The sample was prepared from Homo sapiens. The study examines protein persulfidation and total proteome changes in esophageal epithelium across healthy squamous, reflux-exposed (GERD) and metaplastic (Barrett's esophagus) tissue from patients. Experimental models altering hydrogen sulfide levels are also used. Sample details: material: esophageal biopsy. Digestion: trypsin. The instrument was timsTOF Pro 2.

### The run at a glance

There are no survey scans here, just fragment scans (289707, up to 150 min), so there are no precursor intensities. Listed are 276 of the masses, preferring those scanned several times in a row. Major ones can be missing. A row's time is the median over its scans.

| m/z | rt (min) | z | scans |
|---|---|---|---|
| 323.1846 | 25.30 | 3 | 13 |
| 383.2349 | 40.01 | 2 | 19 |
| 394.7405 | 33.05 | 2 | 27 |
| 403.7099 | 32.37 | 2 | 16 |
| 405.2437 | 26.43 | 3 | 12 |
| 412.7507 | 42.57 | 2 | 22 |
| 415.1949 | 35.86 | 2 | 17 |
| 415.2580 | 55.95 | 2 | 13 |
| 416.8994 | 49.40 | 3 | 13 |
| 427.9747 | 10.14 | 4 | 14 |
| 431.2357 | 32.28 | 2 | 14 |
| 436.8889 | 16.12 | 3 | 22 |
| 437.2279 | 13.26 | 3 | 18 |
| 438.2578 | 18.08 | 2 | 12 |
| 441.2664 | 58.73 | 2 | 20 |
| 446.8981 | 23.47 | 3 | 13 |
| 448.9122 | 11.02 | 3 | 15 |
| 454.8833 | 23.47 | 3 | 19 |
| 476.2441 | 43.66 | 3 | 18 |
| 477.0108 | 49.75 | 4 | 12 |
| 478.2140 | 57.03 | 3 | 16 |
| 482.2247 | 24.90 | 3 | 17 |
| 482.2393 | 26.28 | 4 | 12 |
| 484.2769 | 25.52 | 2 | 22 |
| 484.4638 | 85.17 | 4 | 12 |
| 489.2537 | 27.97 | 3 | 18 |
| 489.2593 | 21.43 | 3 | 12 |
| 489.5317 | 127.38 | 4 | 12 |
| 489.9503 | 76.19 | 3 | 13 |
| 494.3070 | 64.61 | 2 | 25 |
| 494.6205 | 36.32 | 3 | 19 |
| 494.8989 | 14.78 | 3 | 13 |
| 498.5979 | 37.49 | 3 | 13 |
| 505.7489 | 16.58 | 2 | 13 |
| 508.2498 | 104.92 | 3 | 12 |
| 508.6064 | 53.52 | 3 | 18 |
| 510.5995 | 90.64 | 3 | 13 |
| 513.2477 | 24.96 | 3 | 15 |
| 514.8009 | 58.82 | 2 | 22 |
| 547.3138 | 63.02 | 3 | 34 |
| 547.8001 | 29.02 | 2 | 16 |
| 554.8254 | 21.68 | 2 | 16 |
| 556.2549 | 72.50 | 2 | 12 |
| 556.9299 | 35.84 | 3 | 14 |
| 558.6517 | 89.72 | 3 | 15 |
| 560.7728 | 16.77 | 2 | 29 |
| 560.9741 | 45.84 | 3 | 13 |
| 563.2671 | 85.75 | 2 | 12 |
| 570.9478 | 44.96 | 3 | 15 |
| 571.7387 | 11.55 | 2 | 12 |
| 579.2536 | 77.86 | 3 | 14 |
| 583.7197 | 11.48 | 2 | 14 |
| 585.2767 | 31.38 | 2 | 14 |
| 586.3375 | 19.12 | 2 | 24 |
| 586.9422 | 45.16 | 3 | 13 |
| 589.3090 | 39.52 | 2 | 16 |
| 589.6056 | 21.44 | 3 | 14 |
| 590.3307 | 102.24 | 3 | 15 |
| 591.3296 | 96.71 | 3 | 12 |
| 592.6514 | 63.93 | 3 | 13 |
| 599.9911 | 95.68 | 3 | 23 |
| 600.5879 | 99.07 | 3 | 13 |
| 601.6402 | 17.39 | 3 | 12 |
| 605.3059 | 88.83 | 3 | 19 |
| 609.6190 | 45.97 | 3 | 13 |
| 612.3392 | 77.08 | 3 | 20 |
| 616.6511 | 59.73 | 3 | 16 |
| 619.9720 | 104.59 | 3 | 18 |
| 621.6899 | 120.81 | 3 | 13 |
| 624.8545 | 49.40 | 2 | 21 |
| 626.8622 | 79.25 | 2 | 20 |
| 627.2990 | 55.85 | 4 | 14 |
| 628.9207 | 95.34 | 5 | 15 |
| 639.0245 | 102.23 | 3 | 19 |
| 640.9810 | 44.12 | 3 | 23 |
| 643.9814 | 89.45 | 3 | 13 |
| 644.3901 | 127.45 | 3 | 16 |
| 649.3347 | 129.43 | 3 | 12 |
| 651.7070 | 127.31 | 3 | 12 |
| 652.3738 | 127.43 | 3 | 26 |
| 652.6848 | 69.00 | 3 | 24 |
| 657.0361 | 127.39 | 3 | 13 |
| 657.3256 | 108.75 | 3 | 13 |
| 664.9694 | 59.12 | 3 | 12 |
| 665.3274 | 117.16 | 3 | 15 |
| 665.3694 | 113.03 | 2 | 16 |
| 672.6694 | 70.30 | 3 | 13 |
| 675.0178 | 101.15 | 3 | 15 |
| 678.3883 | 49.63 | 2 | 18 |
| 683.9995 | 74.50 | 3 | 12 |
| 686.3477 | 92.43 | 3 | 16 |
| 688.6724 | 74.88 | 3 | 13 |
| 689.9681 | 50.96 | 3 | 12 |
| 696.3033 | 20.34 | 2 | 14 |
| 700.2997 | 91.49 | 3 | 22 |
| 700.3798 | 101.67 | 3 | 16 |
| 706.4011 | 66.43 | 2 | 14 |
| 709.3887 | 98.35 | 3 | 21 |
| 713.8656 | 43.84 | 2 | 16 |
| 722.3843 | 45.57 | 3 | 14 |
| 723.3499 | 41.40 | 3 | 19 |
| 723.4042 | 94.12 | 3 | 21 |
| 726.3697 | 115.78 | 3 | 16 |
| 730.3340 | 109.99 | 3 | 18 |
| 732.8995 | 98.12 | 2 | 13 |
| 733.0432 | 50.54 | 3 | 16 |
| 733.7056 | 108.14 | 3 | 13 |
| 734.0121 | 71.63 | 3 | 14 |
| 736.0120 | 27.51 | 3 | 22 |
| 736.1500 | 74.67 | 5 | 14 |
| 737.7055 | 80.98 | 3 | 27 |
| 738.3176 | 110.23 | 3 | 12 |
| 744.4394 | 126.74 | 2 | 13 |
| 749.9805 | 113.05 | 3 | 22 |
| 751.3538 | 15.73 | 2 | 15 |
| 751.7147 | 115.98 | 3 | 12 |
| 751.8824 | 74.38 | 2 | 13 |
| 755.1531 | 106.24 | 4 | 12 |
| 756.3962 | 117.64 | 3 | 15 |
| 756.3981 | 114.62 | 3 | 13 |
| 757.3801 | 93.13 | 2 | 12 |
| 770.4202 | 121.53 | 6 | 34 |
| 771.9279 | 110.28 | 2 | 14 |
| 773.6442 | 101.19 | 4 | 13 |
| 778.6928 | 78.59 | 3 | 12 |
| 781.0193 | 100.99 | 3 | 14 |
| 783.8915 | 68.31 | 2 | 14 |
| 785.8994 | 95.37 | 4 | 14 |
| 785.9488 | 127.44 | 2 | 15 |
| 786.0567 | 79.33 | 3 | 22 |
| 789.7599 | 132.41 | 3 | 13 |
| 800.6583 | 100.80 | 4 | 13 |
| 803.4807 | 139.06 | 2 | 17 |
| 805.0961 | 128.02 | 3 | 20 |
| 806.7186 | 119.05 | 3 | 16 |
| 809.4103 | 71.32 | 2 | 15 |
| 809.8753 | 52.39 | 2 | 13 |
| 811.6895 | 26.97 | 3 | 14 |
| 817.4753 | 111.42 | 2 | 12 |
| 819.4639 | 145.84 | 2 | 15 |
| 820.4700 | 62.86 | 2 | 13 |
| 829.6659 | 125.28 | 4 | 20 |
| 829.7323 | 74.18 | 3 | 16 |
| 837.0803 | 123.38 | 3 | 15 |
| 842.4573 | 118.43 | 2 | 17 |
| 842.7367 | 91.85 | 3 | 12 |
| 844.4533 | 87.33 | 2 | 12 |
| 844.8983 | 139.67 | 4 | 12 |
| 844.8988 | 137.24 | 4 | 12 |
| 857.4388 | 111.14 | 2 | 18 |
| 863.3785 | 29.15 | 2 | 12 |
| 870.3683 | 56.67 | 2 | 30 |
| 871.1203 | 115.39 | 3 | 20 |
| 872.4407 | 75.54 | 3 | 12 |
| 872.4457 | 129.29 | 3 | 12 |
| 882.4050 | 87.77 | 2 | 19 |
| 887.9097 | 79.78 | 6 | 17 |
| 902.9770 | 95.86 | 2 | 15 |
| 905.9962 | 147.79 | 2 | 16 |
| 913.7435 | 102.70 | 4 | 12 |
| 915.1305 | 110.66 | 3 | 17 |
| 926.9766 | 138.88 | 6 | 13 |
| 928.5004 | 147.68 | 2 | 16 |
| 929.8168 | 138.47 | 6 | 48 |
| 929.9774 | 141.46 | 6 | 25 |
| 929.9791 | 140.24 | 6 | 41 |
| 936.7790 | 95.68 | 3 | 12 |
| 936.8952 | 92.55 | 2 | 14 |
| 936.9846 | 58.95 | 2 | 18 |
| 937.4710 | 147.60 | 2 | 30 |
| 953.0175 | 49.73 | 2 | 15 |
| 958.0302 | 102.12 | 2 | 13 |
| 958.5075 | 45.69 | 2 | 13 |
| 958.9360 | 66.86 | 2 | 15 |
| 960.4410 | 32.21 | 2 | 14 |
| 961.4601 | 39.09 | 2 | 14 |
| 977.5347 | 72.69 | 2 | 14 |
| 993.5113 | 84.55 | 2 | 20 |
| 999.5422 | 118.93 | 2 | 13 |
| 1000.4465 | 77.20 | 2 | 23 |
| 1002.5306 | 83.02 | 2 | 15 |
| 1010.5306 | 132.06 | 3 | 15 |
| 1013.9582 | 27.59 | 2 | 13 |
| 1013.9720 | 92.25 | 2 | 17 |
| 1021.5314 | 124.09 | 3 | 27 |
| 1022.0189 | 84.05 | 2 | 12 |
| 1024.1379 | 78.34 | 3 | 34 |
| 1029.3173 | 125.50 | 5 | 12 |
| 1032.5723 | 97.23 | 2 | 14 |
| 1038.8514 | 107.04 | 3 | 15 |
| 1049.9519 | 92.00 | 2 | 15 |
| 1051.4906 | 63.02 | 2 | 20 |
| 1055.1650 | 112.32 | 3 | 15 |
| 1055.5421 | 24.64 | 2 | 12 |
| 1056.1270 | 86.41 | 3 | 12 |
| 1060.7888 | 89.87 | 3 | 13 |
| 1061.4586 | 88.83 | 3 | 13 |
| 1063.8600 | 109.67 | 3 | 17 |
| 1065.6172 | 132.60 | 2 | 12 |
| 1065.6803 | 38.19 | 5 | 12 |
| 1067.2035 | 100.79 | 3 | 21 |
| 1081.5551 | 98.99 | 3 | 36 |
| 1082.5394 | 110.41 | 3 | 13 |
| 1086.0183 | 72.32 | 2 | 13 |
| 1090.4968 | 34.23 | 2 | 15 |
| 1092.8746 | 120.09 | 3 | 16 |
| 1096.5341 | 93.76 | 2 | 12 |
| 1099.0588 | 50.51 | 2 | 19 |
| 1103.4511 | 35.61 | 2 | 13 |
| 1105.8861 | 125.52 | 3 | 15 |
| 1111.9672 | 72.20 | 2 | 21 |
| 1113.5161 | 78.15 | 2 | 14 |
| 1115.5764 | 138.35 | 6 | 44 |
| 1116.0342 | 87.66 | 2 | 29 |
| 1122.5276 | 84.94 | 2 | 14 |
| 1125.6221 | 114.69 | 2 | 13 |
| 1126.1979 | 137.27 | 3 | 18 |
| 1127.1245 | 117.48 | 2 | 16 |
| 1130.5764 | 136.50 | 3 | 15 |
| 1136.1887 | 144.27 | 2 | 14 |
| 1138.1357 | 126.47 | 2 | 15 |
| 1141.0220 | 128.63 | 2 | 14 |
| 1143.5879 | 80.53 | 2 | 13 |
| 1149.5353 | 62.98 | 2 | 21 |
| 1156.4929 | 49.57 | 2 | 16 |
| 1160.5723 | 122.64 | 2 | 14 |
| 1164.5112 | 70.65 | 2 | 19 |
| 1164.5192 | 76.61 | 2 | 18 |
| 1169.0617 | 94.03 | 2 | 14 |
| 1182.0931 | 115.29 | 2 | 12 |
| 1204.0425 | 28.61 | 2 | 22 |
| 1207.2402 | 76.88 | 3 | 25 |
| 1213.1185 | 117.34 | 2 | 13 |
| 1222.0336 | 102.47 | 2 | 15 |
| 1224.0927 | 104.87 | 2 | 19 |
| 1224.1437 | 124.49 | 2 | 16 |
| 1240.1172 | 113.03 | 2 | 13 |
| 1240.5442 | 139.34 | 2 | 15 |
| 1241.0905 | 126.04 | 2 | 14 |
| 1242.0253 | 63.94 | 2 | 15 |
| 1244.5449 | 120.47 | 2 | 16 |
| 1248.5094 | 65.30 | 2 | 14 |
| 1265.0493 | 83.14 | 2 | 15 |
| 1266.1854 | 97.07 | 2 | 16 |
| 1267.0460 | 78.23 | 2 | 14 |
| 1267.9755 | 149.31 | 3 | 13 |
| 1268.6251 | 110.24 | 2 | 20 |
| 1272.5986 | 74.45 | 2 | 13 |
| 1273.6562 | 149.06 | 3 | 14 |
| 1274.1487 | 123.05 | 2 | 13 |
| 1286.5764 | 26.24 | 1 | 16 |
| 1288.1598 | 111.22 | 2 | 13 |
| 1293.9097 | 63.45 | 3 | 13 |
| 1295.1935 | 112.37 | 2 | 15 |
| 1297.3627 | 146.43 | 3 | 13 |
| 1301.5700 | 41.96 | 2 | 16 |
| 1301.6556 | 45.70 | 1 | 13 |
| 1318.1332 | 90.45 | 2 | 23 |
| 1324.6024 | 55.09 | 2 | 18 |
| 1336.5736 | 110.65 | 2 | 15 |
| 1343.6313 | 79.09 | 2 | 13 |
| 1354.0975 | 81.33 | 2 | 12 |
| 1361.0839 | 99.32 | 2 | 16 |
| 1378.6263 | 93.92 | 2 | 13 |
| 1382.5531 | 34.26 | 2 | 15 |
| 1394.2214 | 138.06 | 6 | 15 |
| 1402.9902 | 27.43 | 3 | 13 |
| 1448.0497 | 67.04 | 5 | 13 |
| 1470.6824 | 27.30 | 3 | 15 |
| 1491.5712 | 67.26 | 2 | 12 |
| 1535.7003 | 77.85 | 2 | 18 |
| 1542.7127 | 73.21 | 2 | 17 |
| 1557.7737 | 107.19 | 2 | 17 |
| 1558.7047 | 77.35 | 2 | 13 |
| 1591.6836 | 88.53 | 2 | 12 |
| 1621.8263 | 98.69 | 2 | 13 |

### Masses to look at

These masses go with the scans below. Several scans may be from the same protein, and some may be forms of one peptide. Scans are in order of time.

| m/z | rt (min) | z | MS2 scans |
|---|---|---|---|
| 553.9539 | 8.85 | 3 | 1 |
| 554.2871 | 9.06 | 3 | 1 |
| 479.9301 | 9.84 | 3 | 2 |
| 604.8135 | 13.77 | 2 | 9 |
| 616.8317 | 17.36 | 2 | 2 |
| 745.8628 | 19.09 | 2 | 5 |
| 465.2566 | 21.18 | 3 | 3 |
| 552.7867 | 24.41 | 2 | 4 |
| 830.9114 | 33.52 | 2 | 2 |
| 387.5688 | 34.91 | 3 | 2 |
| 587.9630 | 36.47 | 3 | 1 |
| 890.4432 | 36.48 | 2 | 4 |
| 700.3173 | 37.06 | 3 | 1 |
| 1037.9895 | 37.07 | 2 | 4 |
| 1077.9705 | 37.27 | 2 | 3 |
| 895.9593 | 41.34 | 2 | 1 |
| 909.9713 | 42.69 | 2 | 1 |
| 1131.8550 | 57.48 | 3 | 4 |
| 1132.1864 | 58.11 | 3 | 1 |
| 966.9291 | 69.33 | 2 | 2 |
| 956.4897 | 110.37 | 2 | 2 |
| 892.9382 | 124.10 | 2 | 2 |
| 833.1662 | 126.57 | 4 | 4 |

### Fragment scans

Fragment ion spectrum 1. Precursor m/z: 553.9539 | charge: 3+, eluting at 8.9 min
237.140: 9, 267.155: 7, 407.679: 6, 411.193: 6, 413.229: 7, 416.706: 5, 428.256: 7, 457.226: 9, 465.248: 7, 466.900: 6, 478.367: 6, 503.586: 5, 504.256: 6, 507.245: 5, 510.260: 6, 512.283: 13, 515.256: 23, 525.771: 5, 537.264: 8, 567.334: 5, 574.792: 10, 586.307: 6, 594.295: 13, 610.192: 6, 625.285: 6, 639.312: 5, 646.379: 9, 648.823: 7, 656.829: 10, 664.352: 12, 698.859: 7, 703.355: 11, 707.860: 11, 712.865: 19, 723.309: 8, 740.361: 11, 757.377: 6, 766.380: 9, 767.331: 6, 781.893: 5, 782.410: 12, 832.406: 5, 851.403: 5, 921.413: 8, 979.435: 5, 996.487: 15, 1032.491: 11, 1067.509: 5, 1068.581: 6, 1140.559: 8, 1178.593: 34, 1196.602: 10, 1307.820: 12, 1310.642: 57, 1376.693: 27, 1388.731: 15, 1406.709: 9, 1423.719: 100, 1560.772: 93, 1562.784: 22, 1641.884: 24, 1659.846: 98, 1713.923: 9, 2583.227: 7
Ions assigned: 512.283 = y4, 740.361 = y6, 996.487 = y8, 1067.509 = y9, 1310.642 = y11, 1423.719 = y12, 1560.772 = y13, 465.248 = b4, 574.792 = b10(2+), 1376.693 = b12, 757.377 = b13(2+), 851.403 = y7-NH3, 1178.593 = y10-NH3, 1406.709 = y12-NH3, 703.355 = y12-H2O(2+), 646.379 = b6-H2O, 1659.846 = prec
Plausible peptides: {"VHLDKAQQNNVEHK": "high, 99%"}

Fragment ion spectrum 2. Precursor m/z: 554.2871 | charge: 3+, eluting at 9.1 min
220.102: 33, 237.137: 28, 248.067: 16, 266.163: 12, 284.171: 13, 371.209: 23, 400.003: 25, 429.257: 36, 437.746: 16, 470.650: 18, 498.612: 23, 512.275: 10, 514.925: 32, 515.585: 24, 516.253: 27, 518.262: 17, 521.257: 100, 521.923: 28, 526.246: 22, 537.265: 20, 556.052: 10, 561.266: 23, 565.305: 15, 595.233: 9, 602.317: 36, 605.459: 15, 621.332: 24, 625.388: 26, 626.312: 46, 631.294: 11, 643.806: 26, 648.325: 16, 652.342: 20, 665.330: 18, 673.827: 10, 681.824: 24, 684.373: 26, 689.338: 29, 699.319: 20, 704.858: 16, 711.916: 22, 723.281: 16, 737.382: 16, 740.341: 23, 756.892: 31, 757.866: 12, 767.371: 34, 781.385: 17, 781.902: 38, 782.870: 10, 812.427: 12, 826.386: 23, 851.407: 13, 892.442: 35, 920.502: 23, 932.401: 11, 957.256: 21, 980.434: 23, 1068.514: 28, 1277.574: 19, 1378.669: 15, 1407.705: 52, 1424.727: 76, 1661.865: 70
Relative to scan 1, this peptide measures about 1.00 Da heavier. Recurring here: that scan's y4. Shifted by that mass, divided by the ion's charge: scan 1's b13(2+) to 757.866, y9 to 1068.514, y12 to 1424.727.
Ions assigned: 284.171 = y2, 512.275 = y4, 1068.514 = y9, 1424.727 = y12, 781.385 = y13(2+), 521.257 = y13(3+), 237.137 = b2, 920.502 = b8, 518.262 = b9(2+), 689.338 = b12(2+), 757.866 = b13(2+), 851.407 = y7-H2O, 980.434 = y8-NH3, 526.246 = y9-NH3(2+), 1407.705 = y12-NH3
Plausible peptides: {"VHLDKAQQN(+0.98)NVEHK": "fairly high, 90%"}

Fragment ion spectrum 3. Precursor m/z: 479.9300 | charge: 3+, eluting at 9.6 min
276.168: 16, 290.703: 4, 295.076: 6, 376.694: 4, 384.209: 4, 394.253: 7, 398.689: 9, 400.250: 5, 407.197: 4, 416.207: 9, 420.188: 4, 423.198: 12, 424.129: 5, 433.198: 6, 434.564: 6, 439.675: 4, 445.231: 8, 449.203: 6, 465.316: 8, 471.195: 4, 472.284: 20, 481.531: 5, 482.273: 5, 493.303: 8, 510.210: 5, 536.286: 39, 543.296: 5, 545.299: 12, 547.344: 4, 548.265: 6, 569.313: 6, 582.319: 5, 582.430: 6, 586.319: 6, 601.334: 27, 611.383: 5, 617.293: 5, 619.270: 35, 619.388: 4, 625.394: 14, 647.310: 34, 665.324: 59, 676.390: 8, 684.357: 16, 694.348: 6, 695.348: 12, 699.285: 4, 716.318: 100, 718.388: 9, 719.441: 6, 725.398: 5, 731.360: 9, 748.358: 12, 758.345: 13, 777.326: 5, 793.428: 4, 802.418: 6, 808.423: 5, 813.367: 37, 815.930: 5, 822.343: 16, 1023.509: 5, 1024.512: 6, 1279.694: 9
Ions assigned: 433.198 = y3, 619.270 = y5, 716.318 = y6, 813.367 = y7, 407.197 = y7(2+), 1023.509 = y9, 625.394 = b6, 699.285 = y6-NH3, 1024.512 = y9 M+1
Plausible peptides: {"TKGKPLPPGEEER": "fairly high, 90%"}

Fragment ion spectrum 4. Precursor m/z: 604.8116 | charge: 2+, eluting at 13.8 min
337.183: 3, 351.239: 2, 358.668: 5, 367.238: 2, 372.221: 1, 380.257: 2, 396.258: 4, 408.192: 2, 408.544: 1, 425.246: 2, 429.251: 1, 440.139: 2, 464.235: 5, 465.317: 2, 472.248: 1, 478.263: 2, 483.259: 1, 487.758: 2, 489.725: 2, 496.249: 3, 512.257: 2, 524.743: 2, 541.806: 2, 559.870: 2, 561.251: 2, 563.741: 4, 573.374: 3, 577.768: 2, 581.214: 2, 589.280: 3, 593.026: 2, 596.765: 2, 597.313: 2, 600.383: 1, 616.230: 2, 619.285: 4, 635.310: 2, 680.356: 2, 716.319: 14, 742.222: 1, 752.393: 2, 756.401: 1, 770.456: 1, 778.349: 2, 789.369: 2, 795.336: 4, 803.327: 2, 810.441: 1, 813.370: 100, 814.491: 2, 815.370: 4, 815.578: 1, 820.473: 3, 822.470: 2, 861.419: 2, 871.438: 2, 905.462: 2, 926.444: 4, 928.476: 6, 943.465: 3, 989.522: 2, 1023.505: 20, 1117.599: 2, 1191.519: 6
Compared with scan 3, the neutral mass is about 229.16 Da lighter. The peaks in common include that scan's y6, y7 and y9.
Ions assigned: 716.319 = y6, 813.370 = y7, 926.444 = y8, 1023.505 = y9, 512.257 = y9(2+), 396.258 = b4, 905.462 = b9
Plausible peptides: {"GKPLPPGEEER": "high, 99%"}

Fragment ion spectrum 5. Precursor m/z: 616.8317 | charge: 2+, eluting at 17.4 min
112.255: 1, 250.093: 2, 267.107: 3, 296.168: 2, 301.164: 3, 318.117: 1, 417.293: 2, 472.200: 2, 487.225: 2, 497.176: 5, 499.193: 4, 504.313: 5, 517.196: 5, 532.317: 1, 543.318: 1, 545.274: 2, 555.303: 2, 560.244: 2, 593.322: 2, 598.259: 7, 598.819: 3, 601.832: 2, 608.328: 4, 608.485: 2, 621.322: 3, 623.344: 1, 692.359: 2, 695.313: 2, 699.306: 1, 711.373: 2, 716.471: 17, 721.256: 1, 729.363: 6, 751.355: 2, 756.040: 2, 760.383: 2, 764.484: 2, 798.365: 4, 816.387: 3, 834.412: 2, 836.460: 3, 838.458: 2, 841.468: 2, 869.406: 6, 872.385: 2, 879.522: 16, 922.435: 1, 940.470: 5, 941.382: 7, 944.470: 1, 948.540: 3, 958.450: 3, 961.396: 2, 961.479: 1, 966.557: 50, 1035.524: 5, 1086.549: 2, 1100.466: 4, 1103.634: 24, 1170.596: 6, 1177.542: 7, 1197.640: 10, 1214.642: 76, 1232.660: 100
Ions assigned: 504.313 = y5, 716.471 = y7, 879.522 = y8, 966.557 = y9, 1103.634 = y10, 267.107 = b2, 517.196 = b4, 729.363 = b6, 816.387 = b7, 958.450 = b9, 1086.549 = b10, 948.540 = y9-H2O, 543.318 = y10-H2O(2+), 499.193 = b4-H2O, 598.259 = b5-H2O, 798.365 = b7-H2O, 869.406 = b8-H2O, 940.470 = b9-H2O, 608.328 = prec-NH3(2+), 1232.660 = prec, 487.225 = internal HSYV
Plausible peptides: {"EHSYVLSAAKK": "high, 99%"}

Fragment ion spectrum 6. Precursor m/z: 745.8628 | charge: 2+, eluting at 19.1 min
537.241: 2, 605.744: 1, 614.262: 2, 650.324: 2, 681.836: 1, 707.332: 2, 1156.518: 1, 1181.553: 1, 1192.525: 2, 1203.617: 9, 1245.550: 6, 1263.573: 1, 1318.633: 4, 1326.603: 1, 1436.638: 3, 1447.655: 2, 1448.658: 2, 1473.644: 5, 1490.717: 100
Ions assigned: 1203.617 = y12, 1318.633 = y13, 1181.553 = b13, 707.332 = y7-H2O, 1326.603 = b14-H2O, 1490.717 = prec
Plausible peptides: {"TAN(+0.98)AGPPRPSSSGYK": "low, 60%"}

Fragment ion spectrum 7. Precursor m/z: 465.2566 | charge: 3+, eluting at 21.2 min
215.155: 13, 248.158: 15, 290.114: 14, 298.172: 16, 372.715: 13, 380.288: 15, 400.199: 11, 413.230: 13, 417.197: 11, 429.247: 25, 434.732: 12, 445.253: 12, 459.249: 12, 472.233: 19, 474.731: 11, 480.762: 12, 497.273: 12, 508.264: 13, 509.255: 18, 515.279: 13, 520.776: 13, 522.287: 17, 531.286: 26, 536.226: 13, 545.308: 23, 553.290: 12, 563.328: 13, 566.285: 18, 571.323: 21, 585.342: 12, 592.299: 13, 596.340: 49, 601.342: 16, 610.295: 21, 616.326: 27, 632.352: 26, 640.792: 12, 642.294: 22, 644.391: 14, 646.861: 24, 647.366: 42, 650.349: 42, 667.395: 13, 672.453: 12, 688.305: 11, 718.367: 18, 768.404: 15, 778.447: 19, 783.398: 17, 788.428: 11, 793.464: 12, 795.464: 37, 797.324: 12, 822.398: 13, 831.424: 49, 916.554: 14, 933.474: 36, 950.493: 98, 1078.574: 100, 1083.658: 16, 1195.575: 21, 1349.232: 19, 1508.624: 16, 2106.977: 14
Ions assigned: 248.158 = y2, 563.328 = y4, 650.349 = y5, 778.447 = y6, 950.493 = y8, 1078.574 = y9, 596.340 = y10(2+), 646.861 = y11(2+), 616.326 = b6, 372.715 = b7(2+), 545.308 = y4-H2O, 933.474 = y8-NH3, 531.286 = y9-NH3(2+), 298.172 = b3-H2O, 508.264 = b9-H2O(2+), 459.249 = prec-H2O(3+), 290.114 = internal SW(+15.99), 429.247 = internal KGDK
Plausible peptides: {"TTLKGDKSW(+15.99)ITK": "medium, 75%"}

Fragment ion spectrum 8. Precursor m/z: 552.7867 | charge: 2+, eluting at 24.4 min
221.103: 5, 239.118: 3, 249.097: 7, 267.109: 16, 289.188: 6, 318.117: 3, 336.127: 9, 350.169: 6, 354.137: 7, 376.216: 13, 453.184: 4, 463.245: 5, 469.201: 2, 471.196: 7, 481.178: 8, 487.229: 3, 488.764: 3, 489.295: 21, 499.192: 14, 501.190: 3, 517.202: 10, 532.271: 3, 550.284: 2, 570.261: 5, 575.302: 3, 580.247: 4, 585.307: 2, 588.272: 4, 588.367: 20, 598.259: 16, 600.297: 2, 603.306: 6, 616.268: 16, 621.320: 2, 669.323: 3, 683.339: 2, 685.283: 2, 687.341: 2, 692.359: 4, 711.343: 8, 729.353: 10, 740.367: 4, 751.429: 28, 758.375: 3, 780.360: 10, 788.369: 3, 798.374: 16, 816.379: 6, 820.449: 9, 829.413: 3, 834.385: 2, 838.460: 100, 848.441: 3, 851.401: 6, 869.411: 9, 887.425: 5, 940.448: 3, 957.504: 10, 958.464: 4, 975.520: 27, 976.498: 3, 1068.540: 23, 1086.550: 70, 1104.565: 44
Against scan 5, the neutral mass is about 128.09 Da lighter. The peaks in common include that scan's b2, b4, b6, b7 and b9. Moved by the same mass: scan 5's y5 to 376.216 (y4 here), y7 to 588.367 (y6 here), y8 to 751.429 (y7 here), y9 to 838.460 (y8 here).
Ions assigned: 289.188 = y3, 376.216 = y4, 489.295 = y5, 588.367 = y6, 751.429 = y7, 838.460 = y8, 975.520 = y9, 267.109 = b2, 354.137 = b3, 517.202 = b4, 616.268 = b5, 729.353 = b6, 816.379 = b7, 887.425 = b8, 958.464 = b9, 820.449 = y8-H2O, 957.504 = y9-H2O, 249.097 = b2-H2O, 336.127 = b3-H2O, 499.192 = b4-H2O, 598.259 = b5-H2O, 711.343 = b6-H2O, 798.374 = b7-H2O, 869.411 = b8-H2O, 940.448 = b9-H2O, 239.118 = a2, 588.272 = a5, 1104.565 = prec, 350.169 = internal SYV, 487.229 = internal HSYV
Plausible peptides: {"EHSYVLSAAK": "high, 99%"}

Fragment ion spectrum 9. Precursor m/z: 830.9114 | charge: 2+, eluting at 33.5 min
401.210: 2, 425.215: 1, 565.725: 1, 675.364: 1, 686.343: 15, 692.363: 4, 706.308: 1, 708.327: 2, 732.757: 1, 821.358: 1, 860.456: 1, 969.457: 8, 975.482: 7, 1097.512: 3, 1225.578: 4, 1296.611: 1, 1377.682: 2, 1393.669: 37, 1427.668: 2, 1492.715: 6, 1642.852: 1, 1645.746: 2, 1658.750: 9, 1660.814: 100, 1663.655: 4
Ions assigned: 401.210 = y3, 686.343 = y6, 969.457 = y9, 1097.512 = y10, 1225.578 = y11, 1296.611 = y12, 1393.669 = y13, 1492.715 = y14, 692.363 = b7, 860.456 = b9, 975.482 = b10, 1660.814 = prec
Plausible peptides: {"PAVPAQQPADPSTPER": "high, 99%"}

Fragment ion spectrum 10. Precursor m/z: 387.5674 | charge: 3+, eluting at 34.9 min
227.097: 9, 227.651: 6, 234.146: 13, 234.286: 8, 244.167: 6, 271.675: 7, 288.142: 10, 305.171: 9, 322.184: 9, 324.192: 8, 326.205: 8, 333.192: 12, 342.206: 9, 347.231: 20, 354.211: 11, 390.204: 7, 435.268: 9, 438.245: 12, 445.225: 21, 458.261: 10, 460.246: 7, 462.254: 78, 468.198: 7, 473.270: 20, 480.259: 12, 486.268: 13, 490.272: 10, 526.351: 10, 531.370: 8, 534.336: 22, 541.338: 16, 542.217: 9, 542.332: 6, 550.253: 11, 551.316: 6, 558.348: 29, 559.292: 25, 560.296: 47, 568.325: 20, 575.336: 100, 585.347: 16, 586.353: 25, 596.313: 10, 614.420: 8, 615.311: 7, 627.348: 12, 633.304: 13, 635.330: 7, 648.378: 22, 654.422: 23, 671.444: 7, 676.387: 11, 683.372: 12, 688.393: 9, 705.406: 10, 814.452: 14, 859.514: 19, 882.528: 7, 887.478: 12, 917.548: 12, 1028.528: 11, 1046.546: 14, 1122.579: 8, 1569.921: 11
Ions assigned: 234.146 = y2, 347.231 = y3, 462.254 = y4, 575.336 = y5, 473.270 = b4, 586.353 = b5, 814.452 = b7, 445.225 = y4-NH3, 887.478 = y8-NH3, 458.261 = internal KESI
Plausible peptides: {"KKESILDLSK": "high, 99%"}

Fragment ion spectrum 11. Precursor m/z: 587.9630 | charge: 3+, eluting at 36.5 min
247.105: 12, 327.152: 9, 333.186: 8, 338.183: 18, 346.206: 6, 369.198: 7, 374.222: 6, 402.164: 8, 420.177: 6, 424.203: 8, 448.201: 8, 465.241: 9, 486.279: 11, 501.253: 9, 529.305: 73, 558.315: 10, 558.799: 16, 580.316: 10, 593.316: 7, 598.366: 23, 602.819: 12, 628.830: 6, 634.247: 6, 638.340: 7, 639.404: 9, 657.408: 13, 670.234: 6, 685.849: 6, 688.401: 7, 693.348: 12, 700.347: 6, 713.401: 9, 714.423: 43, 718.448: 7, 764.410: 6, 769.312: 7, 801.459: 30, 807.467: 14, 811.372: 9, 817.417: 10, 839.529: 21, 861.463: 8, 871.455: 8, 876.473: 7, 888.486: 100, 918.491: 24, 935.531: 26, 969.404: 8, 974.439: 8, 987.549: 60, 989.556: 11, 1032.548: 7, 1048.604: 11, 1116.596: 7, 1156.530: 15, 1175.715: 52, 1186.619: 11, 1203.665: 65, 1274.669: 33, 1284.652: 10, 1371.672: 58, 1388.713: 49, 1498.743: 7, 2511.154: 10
Ions assigned: no assignments
Plausible peptides: none found

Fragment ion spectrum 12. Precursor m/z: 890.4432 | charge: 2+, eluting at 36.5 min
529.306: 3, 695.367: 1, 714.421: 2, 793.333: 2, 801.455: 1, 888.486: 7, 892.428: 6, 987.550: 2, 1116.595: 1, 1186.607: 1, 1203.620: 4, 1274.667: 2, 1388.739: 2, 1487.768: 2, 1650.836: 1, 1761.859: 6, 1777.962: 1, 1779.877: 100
Ions assigned: 529.306 = y5, 714.421 = y7, 801.455 = y8, 888.486 = y9, 987.550 = y10, 1116.595 = y11, 1203.620 = y12, 1274.667 = y13, 1487.768 = y15, 1650.836 = y16, 793.333 = b7, 1186.607 = y12-NH3, 1779.877 = prec
Plausible peptides: {"EYVNASEVSSGKPVSAR": "high, 99%"}

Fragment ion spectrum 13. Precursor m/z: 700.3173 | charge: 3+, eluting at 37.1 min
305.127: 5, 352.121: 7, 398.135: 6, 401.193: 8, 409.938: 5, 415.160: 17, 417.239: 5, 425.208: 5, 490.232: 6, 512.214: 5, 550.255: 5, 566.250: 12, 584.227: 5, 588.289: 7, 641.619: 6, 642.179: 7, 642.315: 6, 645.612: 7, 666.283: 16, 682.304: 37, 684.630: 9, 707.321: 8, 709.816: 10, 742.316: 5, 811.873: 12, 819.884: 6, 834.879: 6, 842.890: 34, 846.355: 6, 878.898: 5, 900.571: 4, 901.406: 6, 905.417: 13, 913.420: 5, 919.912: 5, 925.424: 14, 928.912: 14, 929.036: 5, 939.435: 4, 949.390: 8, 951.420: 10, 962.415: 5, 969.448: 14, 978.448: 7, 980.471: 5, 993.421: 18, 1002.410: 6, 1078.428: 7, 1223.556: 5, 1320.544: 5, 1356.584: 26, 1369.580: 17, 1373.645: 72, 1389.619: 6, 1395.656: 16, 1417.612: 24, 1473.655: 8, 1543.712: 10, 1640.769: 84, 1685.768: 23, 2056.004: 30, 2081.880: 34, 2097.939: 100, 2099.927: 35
Ions assigned: 993.421 = y9, 1320.544 = y12, 1417.612 = y13, 842.890 = y16(2+), 928.912 = y18(2+), 415.160 = b5, 512.214 = b6, 682.304 = b8, 978.448 = b11, 1389.619 = b15, 919.912 = y18-H2O(2+), 398.135 = b5-NH3
Plausible peptides: {"GGQGDPAVPAQQPADPSTPER and an aluminium ion in place of three protons (+23.958 Da), position not fixed by the fragments": "low, 40%"}

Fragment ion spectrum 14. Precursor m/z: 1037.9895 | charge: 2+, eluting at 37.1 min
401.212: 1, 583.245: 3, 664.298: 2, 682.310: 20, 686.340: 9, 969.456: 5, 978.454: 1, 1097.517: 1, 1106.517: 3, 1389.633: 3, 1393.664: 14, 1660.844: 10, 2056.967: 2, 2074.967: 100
Against scan 9, this peptide measures about 414.16 Da heavier. Shared peaks include scan 9's y3, y6, y9, y10 and y13. Shifted by that mass: scan 9's b7 to 1106.517 (b12 here), b10 to 1389.633 (b15 here).
Ions assigned: 401.212 = y3, 686.340 = y6, 969.456 = y9, 1097.517 = y10, 1393.664 = y13, 583.245 = b7, 682.310 = b8, 978.454 = b11, 1106.517 = b12, 1389.633 = b15, 664.298 = b8-H2O, 2074.967 = prec
Plausible peptides: {"GGQGDPAVPAQQPADPSTPER": "fairly high, 90%"}

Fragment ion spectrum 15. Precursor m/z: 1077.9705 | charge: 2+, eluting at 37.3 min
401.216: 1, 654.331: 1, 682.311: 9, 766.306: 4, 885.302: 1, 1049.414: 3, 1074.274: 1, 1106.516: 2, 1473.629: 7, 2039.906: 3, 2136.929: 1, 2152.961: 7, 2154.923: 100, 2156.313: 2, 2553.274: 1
Ions assigned: 401.216 = y3, 766.306 = y6, 1049.414 = y9, 1473.629 = y13, 682.311 = b8, 1106.516 = b12, 2154.923 = prec
Plausible peptides: {"GGQGDPAVPAQQPADPST(+79.97)PER": "very low, 35%", "GGQGDPAVPAQQPADPS(+79.97)TPER": "very low, 20%"}
The peaks do not settle the modification site.

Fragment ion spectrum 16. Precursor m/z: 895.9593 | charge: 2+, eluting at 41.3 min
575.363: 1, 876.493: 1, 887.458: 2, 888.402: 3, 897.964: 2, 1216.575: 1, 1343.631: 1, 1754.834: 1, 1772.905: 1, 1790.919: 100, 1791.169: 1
Ions assigned: 575.363 = y5, 1216.575 = b12, 887.458 = prec-NH3(2+), 1790.919 = prec
Plausible peptides: {"KSTGSPTQETQAPFIAK": "low, 60%"}

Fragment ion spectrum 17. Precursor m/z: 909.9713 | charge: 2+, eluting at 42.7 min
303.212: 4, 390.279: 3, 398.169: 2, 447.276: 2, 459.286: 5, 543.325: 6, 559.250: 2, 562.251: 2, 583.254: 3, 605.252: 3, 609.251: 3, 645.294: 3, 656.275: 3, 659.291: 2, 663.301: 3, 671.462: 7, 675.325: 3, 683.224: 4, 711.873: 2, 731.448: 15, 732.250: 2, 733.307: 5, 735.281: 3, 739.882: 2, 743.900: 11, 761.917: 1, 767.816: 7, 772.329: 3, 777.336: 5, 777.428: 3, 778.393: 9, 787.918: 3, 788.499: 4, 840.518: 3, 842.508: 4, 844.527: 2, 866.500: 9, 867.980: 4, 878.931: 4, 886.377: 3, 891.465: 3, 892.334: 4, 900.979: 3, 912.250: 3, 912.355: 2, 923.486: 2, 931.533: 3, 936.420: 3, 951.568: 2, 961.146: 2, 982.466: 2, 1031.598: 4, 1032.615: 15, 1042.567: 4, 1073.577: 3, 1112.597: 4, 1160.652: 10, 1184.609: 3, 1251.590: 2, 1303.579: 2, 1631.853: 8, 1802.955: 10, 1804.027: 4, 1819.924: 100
Ions assigned: 303.212 = y2, 731.448 = y6, 1031.598 = y9, 1160.652 = y10, 743.900 = y13(2+), 659.291 = b7, 900.979 = prec-H2O(2+)
Plausible peptides: {"STGSPTQETQAPFIAKR": "fairly high, 90%"}

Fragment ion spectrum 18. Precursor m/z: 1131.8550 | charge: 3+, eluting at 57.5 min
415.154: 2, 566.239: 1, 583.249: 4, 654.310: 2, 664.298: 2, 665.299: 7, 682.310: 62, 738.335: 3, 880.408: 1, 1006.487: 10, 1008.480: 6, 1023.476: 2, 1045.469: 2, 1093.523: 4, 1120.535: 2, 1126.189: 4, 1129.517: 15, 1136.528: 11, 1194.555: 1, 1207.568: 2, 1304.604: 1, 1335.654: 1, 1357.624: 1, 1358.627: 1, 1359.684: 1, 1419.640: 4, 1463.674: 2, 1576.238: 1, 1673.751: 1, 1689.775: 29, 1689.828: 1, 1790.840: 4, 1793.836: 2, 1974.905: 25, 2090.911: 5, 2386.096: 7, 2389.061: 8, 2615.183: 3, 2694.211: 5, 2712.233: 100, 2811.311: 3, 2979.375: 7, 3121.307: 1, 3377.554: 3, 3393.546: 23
Ions assigned: 1006.487 = y9, 1093.523 = y10, 1207.568 = y11, 1463.674 = y13, 1689.775 = y15, 1790.840 = y16, 1974.905 = y18, 1045.469 = y19(2+), 1129.517 = y21(2+), 2386.096 = y22, 2615.183 = y24, 2712.233 = y25, 2811.311 = y26, 2979.375 = y28, 1576.238 = y30(2+), 415.154 = b5, 583.249 = b7, 682.310 = b8, 880.408 = b10, 1008.480 = b11, 1136.528 = b12, 1304.604 = b14, 1419.640 = b15, 2694.211 = y25-H2O, 664.298 = b8-H2O, 665.299 = b8-NH3, 1126.189 = prec-NH3(3+), 3393.546 = prec
Plausible peptides: {"GGQGDPAVPTQQPADPSTPEQQNSPSGSEQFVR": "high, 99%"}

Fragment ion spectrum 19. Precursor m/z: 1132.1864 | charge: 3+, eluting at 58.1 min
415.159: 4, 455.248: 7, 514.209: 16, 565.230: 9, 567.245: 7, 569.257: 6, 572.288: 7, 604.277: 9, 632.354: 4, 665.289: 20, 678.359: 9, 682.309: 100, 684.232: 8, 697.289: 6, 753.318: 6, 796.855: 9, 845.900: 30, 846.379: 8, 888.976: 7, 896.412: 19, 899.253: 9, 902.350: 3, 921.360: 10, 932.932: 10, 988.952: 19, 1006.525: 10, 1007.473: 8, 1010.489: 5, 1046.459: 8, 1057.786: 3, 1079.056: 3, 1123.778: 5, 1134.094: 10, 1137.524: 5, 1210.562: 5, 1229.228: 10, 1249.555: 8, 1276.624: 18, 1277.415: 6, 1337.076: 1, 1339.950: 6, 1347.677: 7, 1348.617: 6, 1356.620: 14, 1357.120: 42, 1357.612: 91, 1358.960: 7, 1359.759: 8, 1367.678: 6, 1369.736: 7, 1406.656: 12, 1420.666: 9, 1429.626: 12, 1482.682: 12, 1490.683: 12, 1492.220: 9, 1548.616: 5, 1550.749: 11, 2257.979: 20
Ions assigned: 678.359 = y5, 845.900 = y15(2+), 896.412 = y16(2+), 1357.120 = y25(2+), 1406.656 = y26(2+), 1490.683 = y28(2+), 415.159 = b5, 682.309 = b8, 1249.555 = y23-NH3(2+), 1348.617 = y25-NH3(2+), 565.230 = b7-H2O, 665.289 = b8-NH3, 569.257 = internal PADPST, 1357.612 = y25(2+) M+1
Plausible peptides: {"GGQGDPAVPTQQPADPSTPEQQN(+0.98)SPSGSEQFVR": "very low, 35%", "GGQGDPAVPTQQPADPSTPEQQ(+0.98)NSPSGSEQFVR": "very low, 5%", "GGQGDPAVPTQQPADPSTPEQ(+0.98)QNSPSGSEQFVR": "very low, 5%"}
The peaks do not settle the modification site.

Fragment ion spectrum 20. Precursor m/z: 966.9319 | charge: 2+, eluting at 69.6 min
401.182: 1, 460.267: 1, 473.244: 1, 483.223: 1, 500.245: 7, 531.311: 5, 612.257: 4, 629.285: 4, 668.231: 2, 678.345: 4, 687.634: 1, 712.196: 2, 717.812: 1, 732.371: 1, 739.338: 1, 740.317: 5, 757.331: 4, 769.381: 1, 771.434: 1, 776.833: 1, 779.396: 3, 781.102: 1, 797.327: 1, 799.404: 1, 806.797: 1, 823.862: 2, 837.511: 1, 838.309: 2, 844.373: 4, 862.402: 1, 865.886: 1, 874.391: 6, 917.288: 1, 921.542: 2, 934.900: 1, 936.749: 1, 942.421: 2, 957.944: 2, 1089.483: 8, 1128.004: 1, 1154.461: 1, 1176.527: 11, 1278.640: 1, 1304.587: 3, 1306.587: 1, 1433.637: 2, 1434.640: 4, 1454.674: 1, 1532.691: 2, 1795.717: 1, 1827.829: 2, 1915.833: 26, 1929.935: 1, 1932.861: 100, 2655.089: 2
Ions assigned: 460.267 = y4, 531.311 = y5, 678.345 = y6, 779.396 = y7, 942.421 = y8, 1089.483 = y9, 1176.527 = y10, 1304.587 = y11, 1433.637 = y12, 1532.691 = y13, 823.862 = y14(2+), 874.391 = y15(2+), 401.182 = b4, 500.245 = b5, 629.285 = b6, 757.331 = b7, 844.373 = b8, 1154.461 = b10, 865.886 = y15-NH3(2+), 483.223 = b5-NH3, 612.257 = b6-NH3, 739.338 = b7-H2O, 740.317 = b7-NH3, 957.944 = prec-H2O(2+), 1932.861 = prec, 1434.640 = y12 M+1
Plausible peptides: {"NATNVEQSFM(+31.99)TM(+15.99)AAEIK": "fairly high, 90%"}

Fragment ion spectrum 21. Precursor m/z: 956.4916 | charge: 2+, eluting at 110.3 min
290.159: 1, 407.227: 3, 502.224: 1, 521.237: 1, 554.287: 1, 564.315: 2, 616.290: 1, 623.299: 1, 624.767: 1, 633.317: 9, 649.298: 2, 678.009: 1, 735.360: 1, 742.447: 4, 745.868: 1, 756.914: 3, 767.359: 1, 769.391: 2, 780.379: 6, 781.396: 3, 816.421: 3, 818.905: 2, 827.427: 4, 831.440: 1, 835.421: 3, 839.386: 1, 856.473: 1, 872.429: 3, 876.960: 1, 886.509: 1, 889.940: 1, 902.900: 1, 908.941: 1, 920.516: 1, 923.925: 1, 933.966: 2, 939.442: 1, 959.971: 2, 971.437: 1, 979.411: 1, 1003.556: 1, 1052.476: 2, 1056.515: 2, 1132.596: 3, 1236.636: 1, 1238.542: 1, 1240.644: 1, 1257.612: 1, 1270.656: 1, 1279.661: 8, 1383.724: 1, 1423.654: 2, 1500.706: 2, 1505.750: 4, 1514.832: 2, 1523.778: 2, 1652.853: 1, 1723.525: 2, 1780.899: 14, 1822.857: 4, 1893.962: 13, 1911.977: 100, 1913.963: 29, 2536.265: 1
Ions assigned: 407.227 = y3, 633.317 = y5, 780.379 = y6, 1056.515 = y8, 742.447 = b7, 856.473 = b8, 1003.556 = b9, 1132.596 = b10, 1279.661 = b11, 1505.750 = b13, 1652.853 = b14, 1780.899 = b15, 616.290 = y5-NH3, 1911.977 = prec, 502.224 = internal PEFQ, 521.237 = internal FEFP
Plausible peptides: {"KLTGKDVNFEFPEFQL": "high, 99%"}

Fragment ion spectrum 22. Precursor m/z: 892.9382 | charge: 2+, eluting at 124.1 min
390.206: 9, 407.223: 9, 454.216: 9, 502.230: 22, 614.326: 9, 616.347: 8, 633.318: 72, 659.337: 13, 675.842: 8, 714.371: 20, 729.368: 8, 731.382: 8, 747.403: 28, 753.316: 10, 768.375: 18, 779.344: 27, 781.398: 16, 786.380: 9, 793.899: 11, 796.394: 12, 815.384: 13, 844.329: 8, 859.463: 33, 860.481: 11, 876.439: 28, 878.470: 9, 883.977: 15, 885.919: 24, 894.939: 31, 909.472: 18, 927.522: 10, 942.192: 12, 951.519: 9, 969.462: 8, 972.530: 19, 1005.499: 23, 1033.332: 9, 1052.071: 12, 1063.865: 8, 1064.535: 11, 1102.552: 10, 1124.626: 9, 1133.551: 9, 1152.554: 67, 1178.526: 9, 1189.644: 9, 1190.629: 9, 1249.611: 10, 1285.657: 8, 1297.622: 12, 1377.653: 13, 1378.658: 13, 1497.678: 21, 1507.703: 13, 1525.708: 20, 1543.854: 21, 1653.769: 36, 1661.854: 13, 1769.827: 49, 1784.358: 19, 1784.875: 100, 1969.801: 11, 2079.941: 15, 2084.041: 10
Compared with scan 21, the neutral mass is about 127.11 Da lighter. The peaks in common include scan 21's y3 and y5. Shifted by that mass: scan 21's b8 to 729.368 (b7 here), b9 to 876.439 (b8 here), b10 to 1005.499 (b9 here), b11 to 1152.554 (b10 here), b13 to 1378.658 (b12 here).
Ions assigned: 407.223 = y3, 633.318 = y5, 729.368 = b7, 876.439 = b8, 1005.499 = b9, 1152.554 = b10, 1249.611 = b11, 1378.658 = b12, 1525.708 = b13, 1653.769 = b14, 390.206 = y3-NH3, 1507.703 = b13-H2O
Plausible peptides: {"LTGKDVN(+0.98)FEFPEFQL": "fairly high, 90%"}

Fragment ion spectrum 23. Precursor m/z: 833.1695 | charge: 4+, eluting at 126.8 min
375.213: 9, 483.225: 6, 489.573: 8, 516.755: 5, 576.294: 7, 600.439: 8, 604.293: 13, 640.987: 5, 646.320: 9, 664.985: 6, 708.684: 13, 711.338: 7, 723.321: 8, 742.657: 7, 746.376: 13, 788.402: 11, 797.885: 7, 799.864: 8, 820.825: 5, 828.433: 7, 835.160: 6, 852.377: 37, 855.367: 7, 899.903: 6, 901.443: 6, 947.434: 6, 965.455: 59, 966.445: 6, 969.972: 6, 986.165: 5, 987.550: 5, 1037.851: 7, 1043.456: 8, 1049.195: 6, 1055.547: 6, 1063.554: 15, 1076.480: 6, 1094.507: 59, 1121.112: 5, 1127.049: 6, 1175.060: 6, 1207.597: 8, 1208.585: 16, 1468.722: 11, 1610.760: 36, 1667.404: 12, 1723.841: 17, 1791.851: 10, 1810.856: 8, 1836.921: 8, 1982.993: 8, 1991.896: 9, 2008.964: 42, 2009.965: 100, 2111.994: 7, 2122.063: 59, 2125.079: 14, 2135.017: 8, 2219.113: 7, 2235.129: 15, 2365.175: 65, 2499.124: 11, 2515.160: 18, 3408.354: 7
Ions assigned: 576.294 = y5, 852.377 = y7, 965.455 = y8, 604.293 = y10(2+), 489.573 = b13(3+), 1610.760 = b15, 1723.841 = b16, 969.972 = b18(2+), 2009.965 = b19, 2365.175 = b22, 1076.480 = y9-H2O, 2219.113 = b21-NH3
Plausible peptides: {"IVKPN(-17.03)GEKPDEFESGISQALLELEM(+15.99)NSDLK": "very low, 30%"}

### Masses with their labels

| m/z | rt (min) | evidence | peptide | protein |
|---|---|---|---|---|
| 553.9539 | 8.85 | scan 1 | VHLDKAQQNNVEHK | RPS7 |
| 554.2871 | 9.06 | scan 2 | VHLDKAQQN(+0.98)NVEHK | RPS7 |
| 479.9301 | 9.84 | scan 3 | TKGKPLPPGEEER | ZNF185 |
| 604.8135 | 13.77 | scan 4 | GKPLPPGEEER | ZNF185 |
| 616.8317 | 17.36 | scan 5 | EHSYVLSAAKK | ZNF185 |
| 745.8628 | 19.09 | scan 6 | TAN(+0.98)AGPPRPSSSGYK (uncertain) | ZNF185, if the peptide is right |
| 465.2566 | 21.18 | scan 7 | TTLKGDKSW(+15.99)ITK (uncertain) | ZNF185, if the peptide is right |
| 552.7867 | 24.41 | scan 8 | EHSYVLSAAK | ZNF185 |
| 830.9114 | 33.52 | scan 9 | PAVPAQQPADPSTPER | ZNF185 |
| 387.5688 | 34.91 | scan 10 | KKESILDLSK | LSM7 |
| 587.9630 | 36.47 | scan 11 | unassigned | - |
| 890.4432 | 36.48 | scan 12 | EYVNASEVSSGKPVSAR | ZNF185 |
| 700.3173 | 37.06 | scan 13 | GGQGDPAVPAQQPADPSTPER with an aluminium ion in place of three protons (+23.958 Da); the site is not settled (only a guess) | ZNF185, if the peptide is right |
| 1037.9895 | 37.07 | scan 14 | GGQGDPAVPAQQPADPSTPER | ZNF185 |
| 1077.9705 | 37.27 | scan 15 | GGQGDPAVPAQQPADPST(+79.97)PER (only a guess) | ZNF185, if the peptide is right |
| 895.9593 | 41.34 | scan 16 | KSTGSPTQETQAPFIAK (uncertain) | a variant or close relative of ZNF185, if the peptide is right |
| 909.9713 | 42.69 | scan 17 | STGSPTQETQAPFIAKR | a variant or close relative of ZNF185 |
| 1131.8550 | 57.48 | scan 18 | GGQGDPAVPTQQPADPSTPEQQNSPSGSEQFVR | ZNF185 |
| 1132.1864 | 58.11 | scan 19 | GGQGDPAVPTQQPADPSTPEQQN(+0.98)SPSGSEQFVR (only a guess) | ZNF185, if the peptide is right |
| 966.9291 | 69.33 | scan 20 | NATNVEQSFM(+31.99)TM(+15.99)AAEIK | RAB1A |
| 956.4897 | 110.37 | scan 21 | KLTGKDVNFEFPEFQL | RPS7 |
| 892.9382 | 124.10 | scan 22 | LTGKDVN(+0.98)FEFPEFQL | RPS7 |
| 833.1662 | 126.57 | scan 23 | IVKPN(-17.03)GEKPDEFESGISQALLELEM(+15.99)NSDLK (only a guess) | RPS7, if the peptide is right |

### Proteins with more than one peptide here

- Scans 1, 2, 21 and 22: 3 peptides of Small ribosomal subunit protein eS7 (RPS7, P62081). These scans cover residues 156-169 and 179-194 of its 194 residues. Scan 23 may belong here too.
- Scans 3, 4, 5, 8, 9, 12, 14, 17 and 18: 9 peptides of Zinc finger protein 185 (ZNF185, O15231) or of its close relatives. Scans 6, 7, 13, 15, 16 and 19 may belong here too.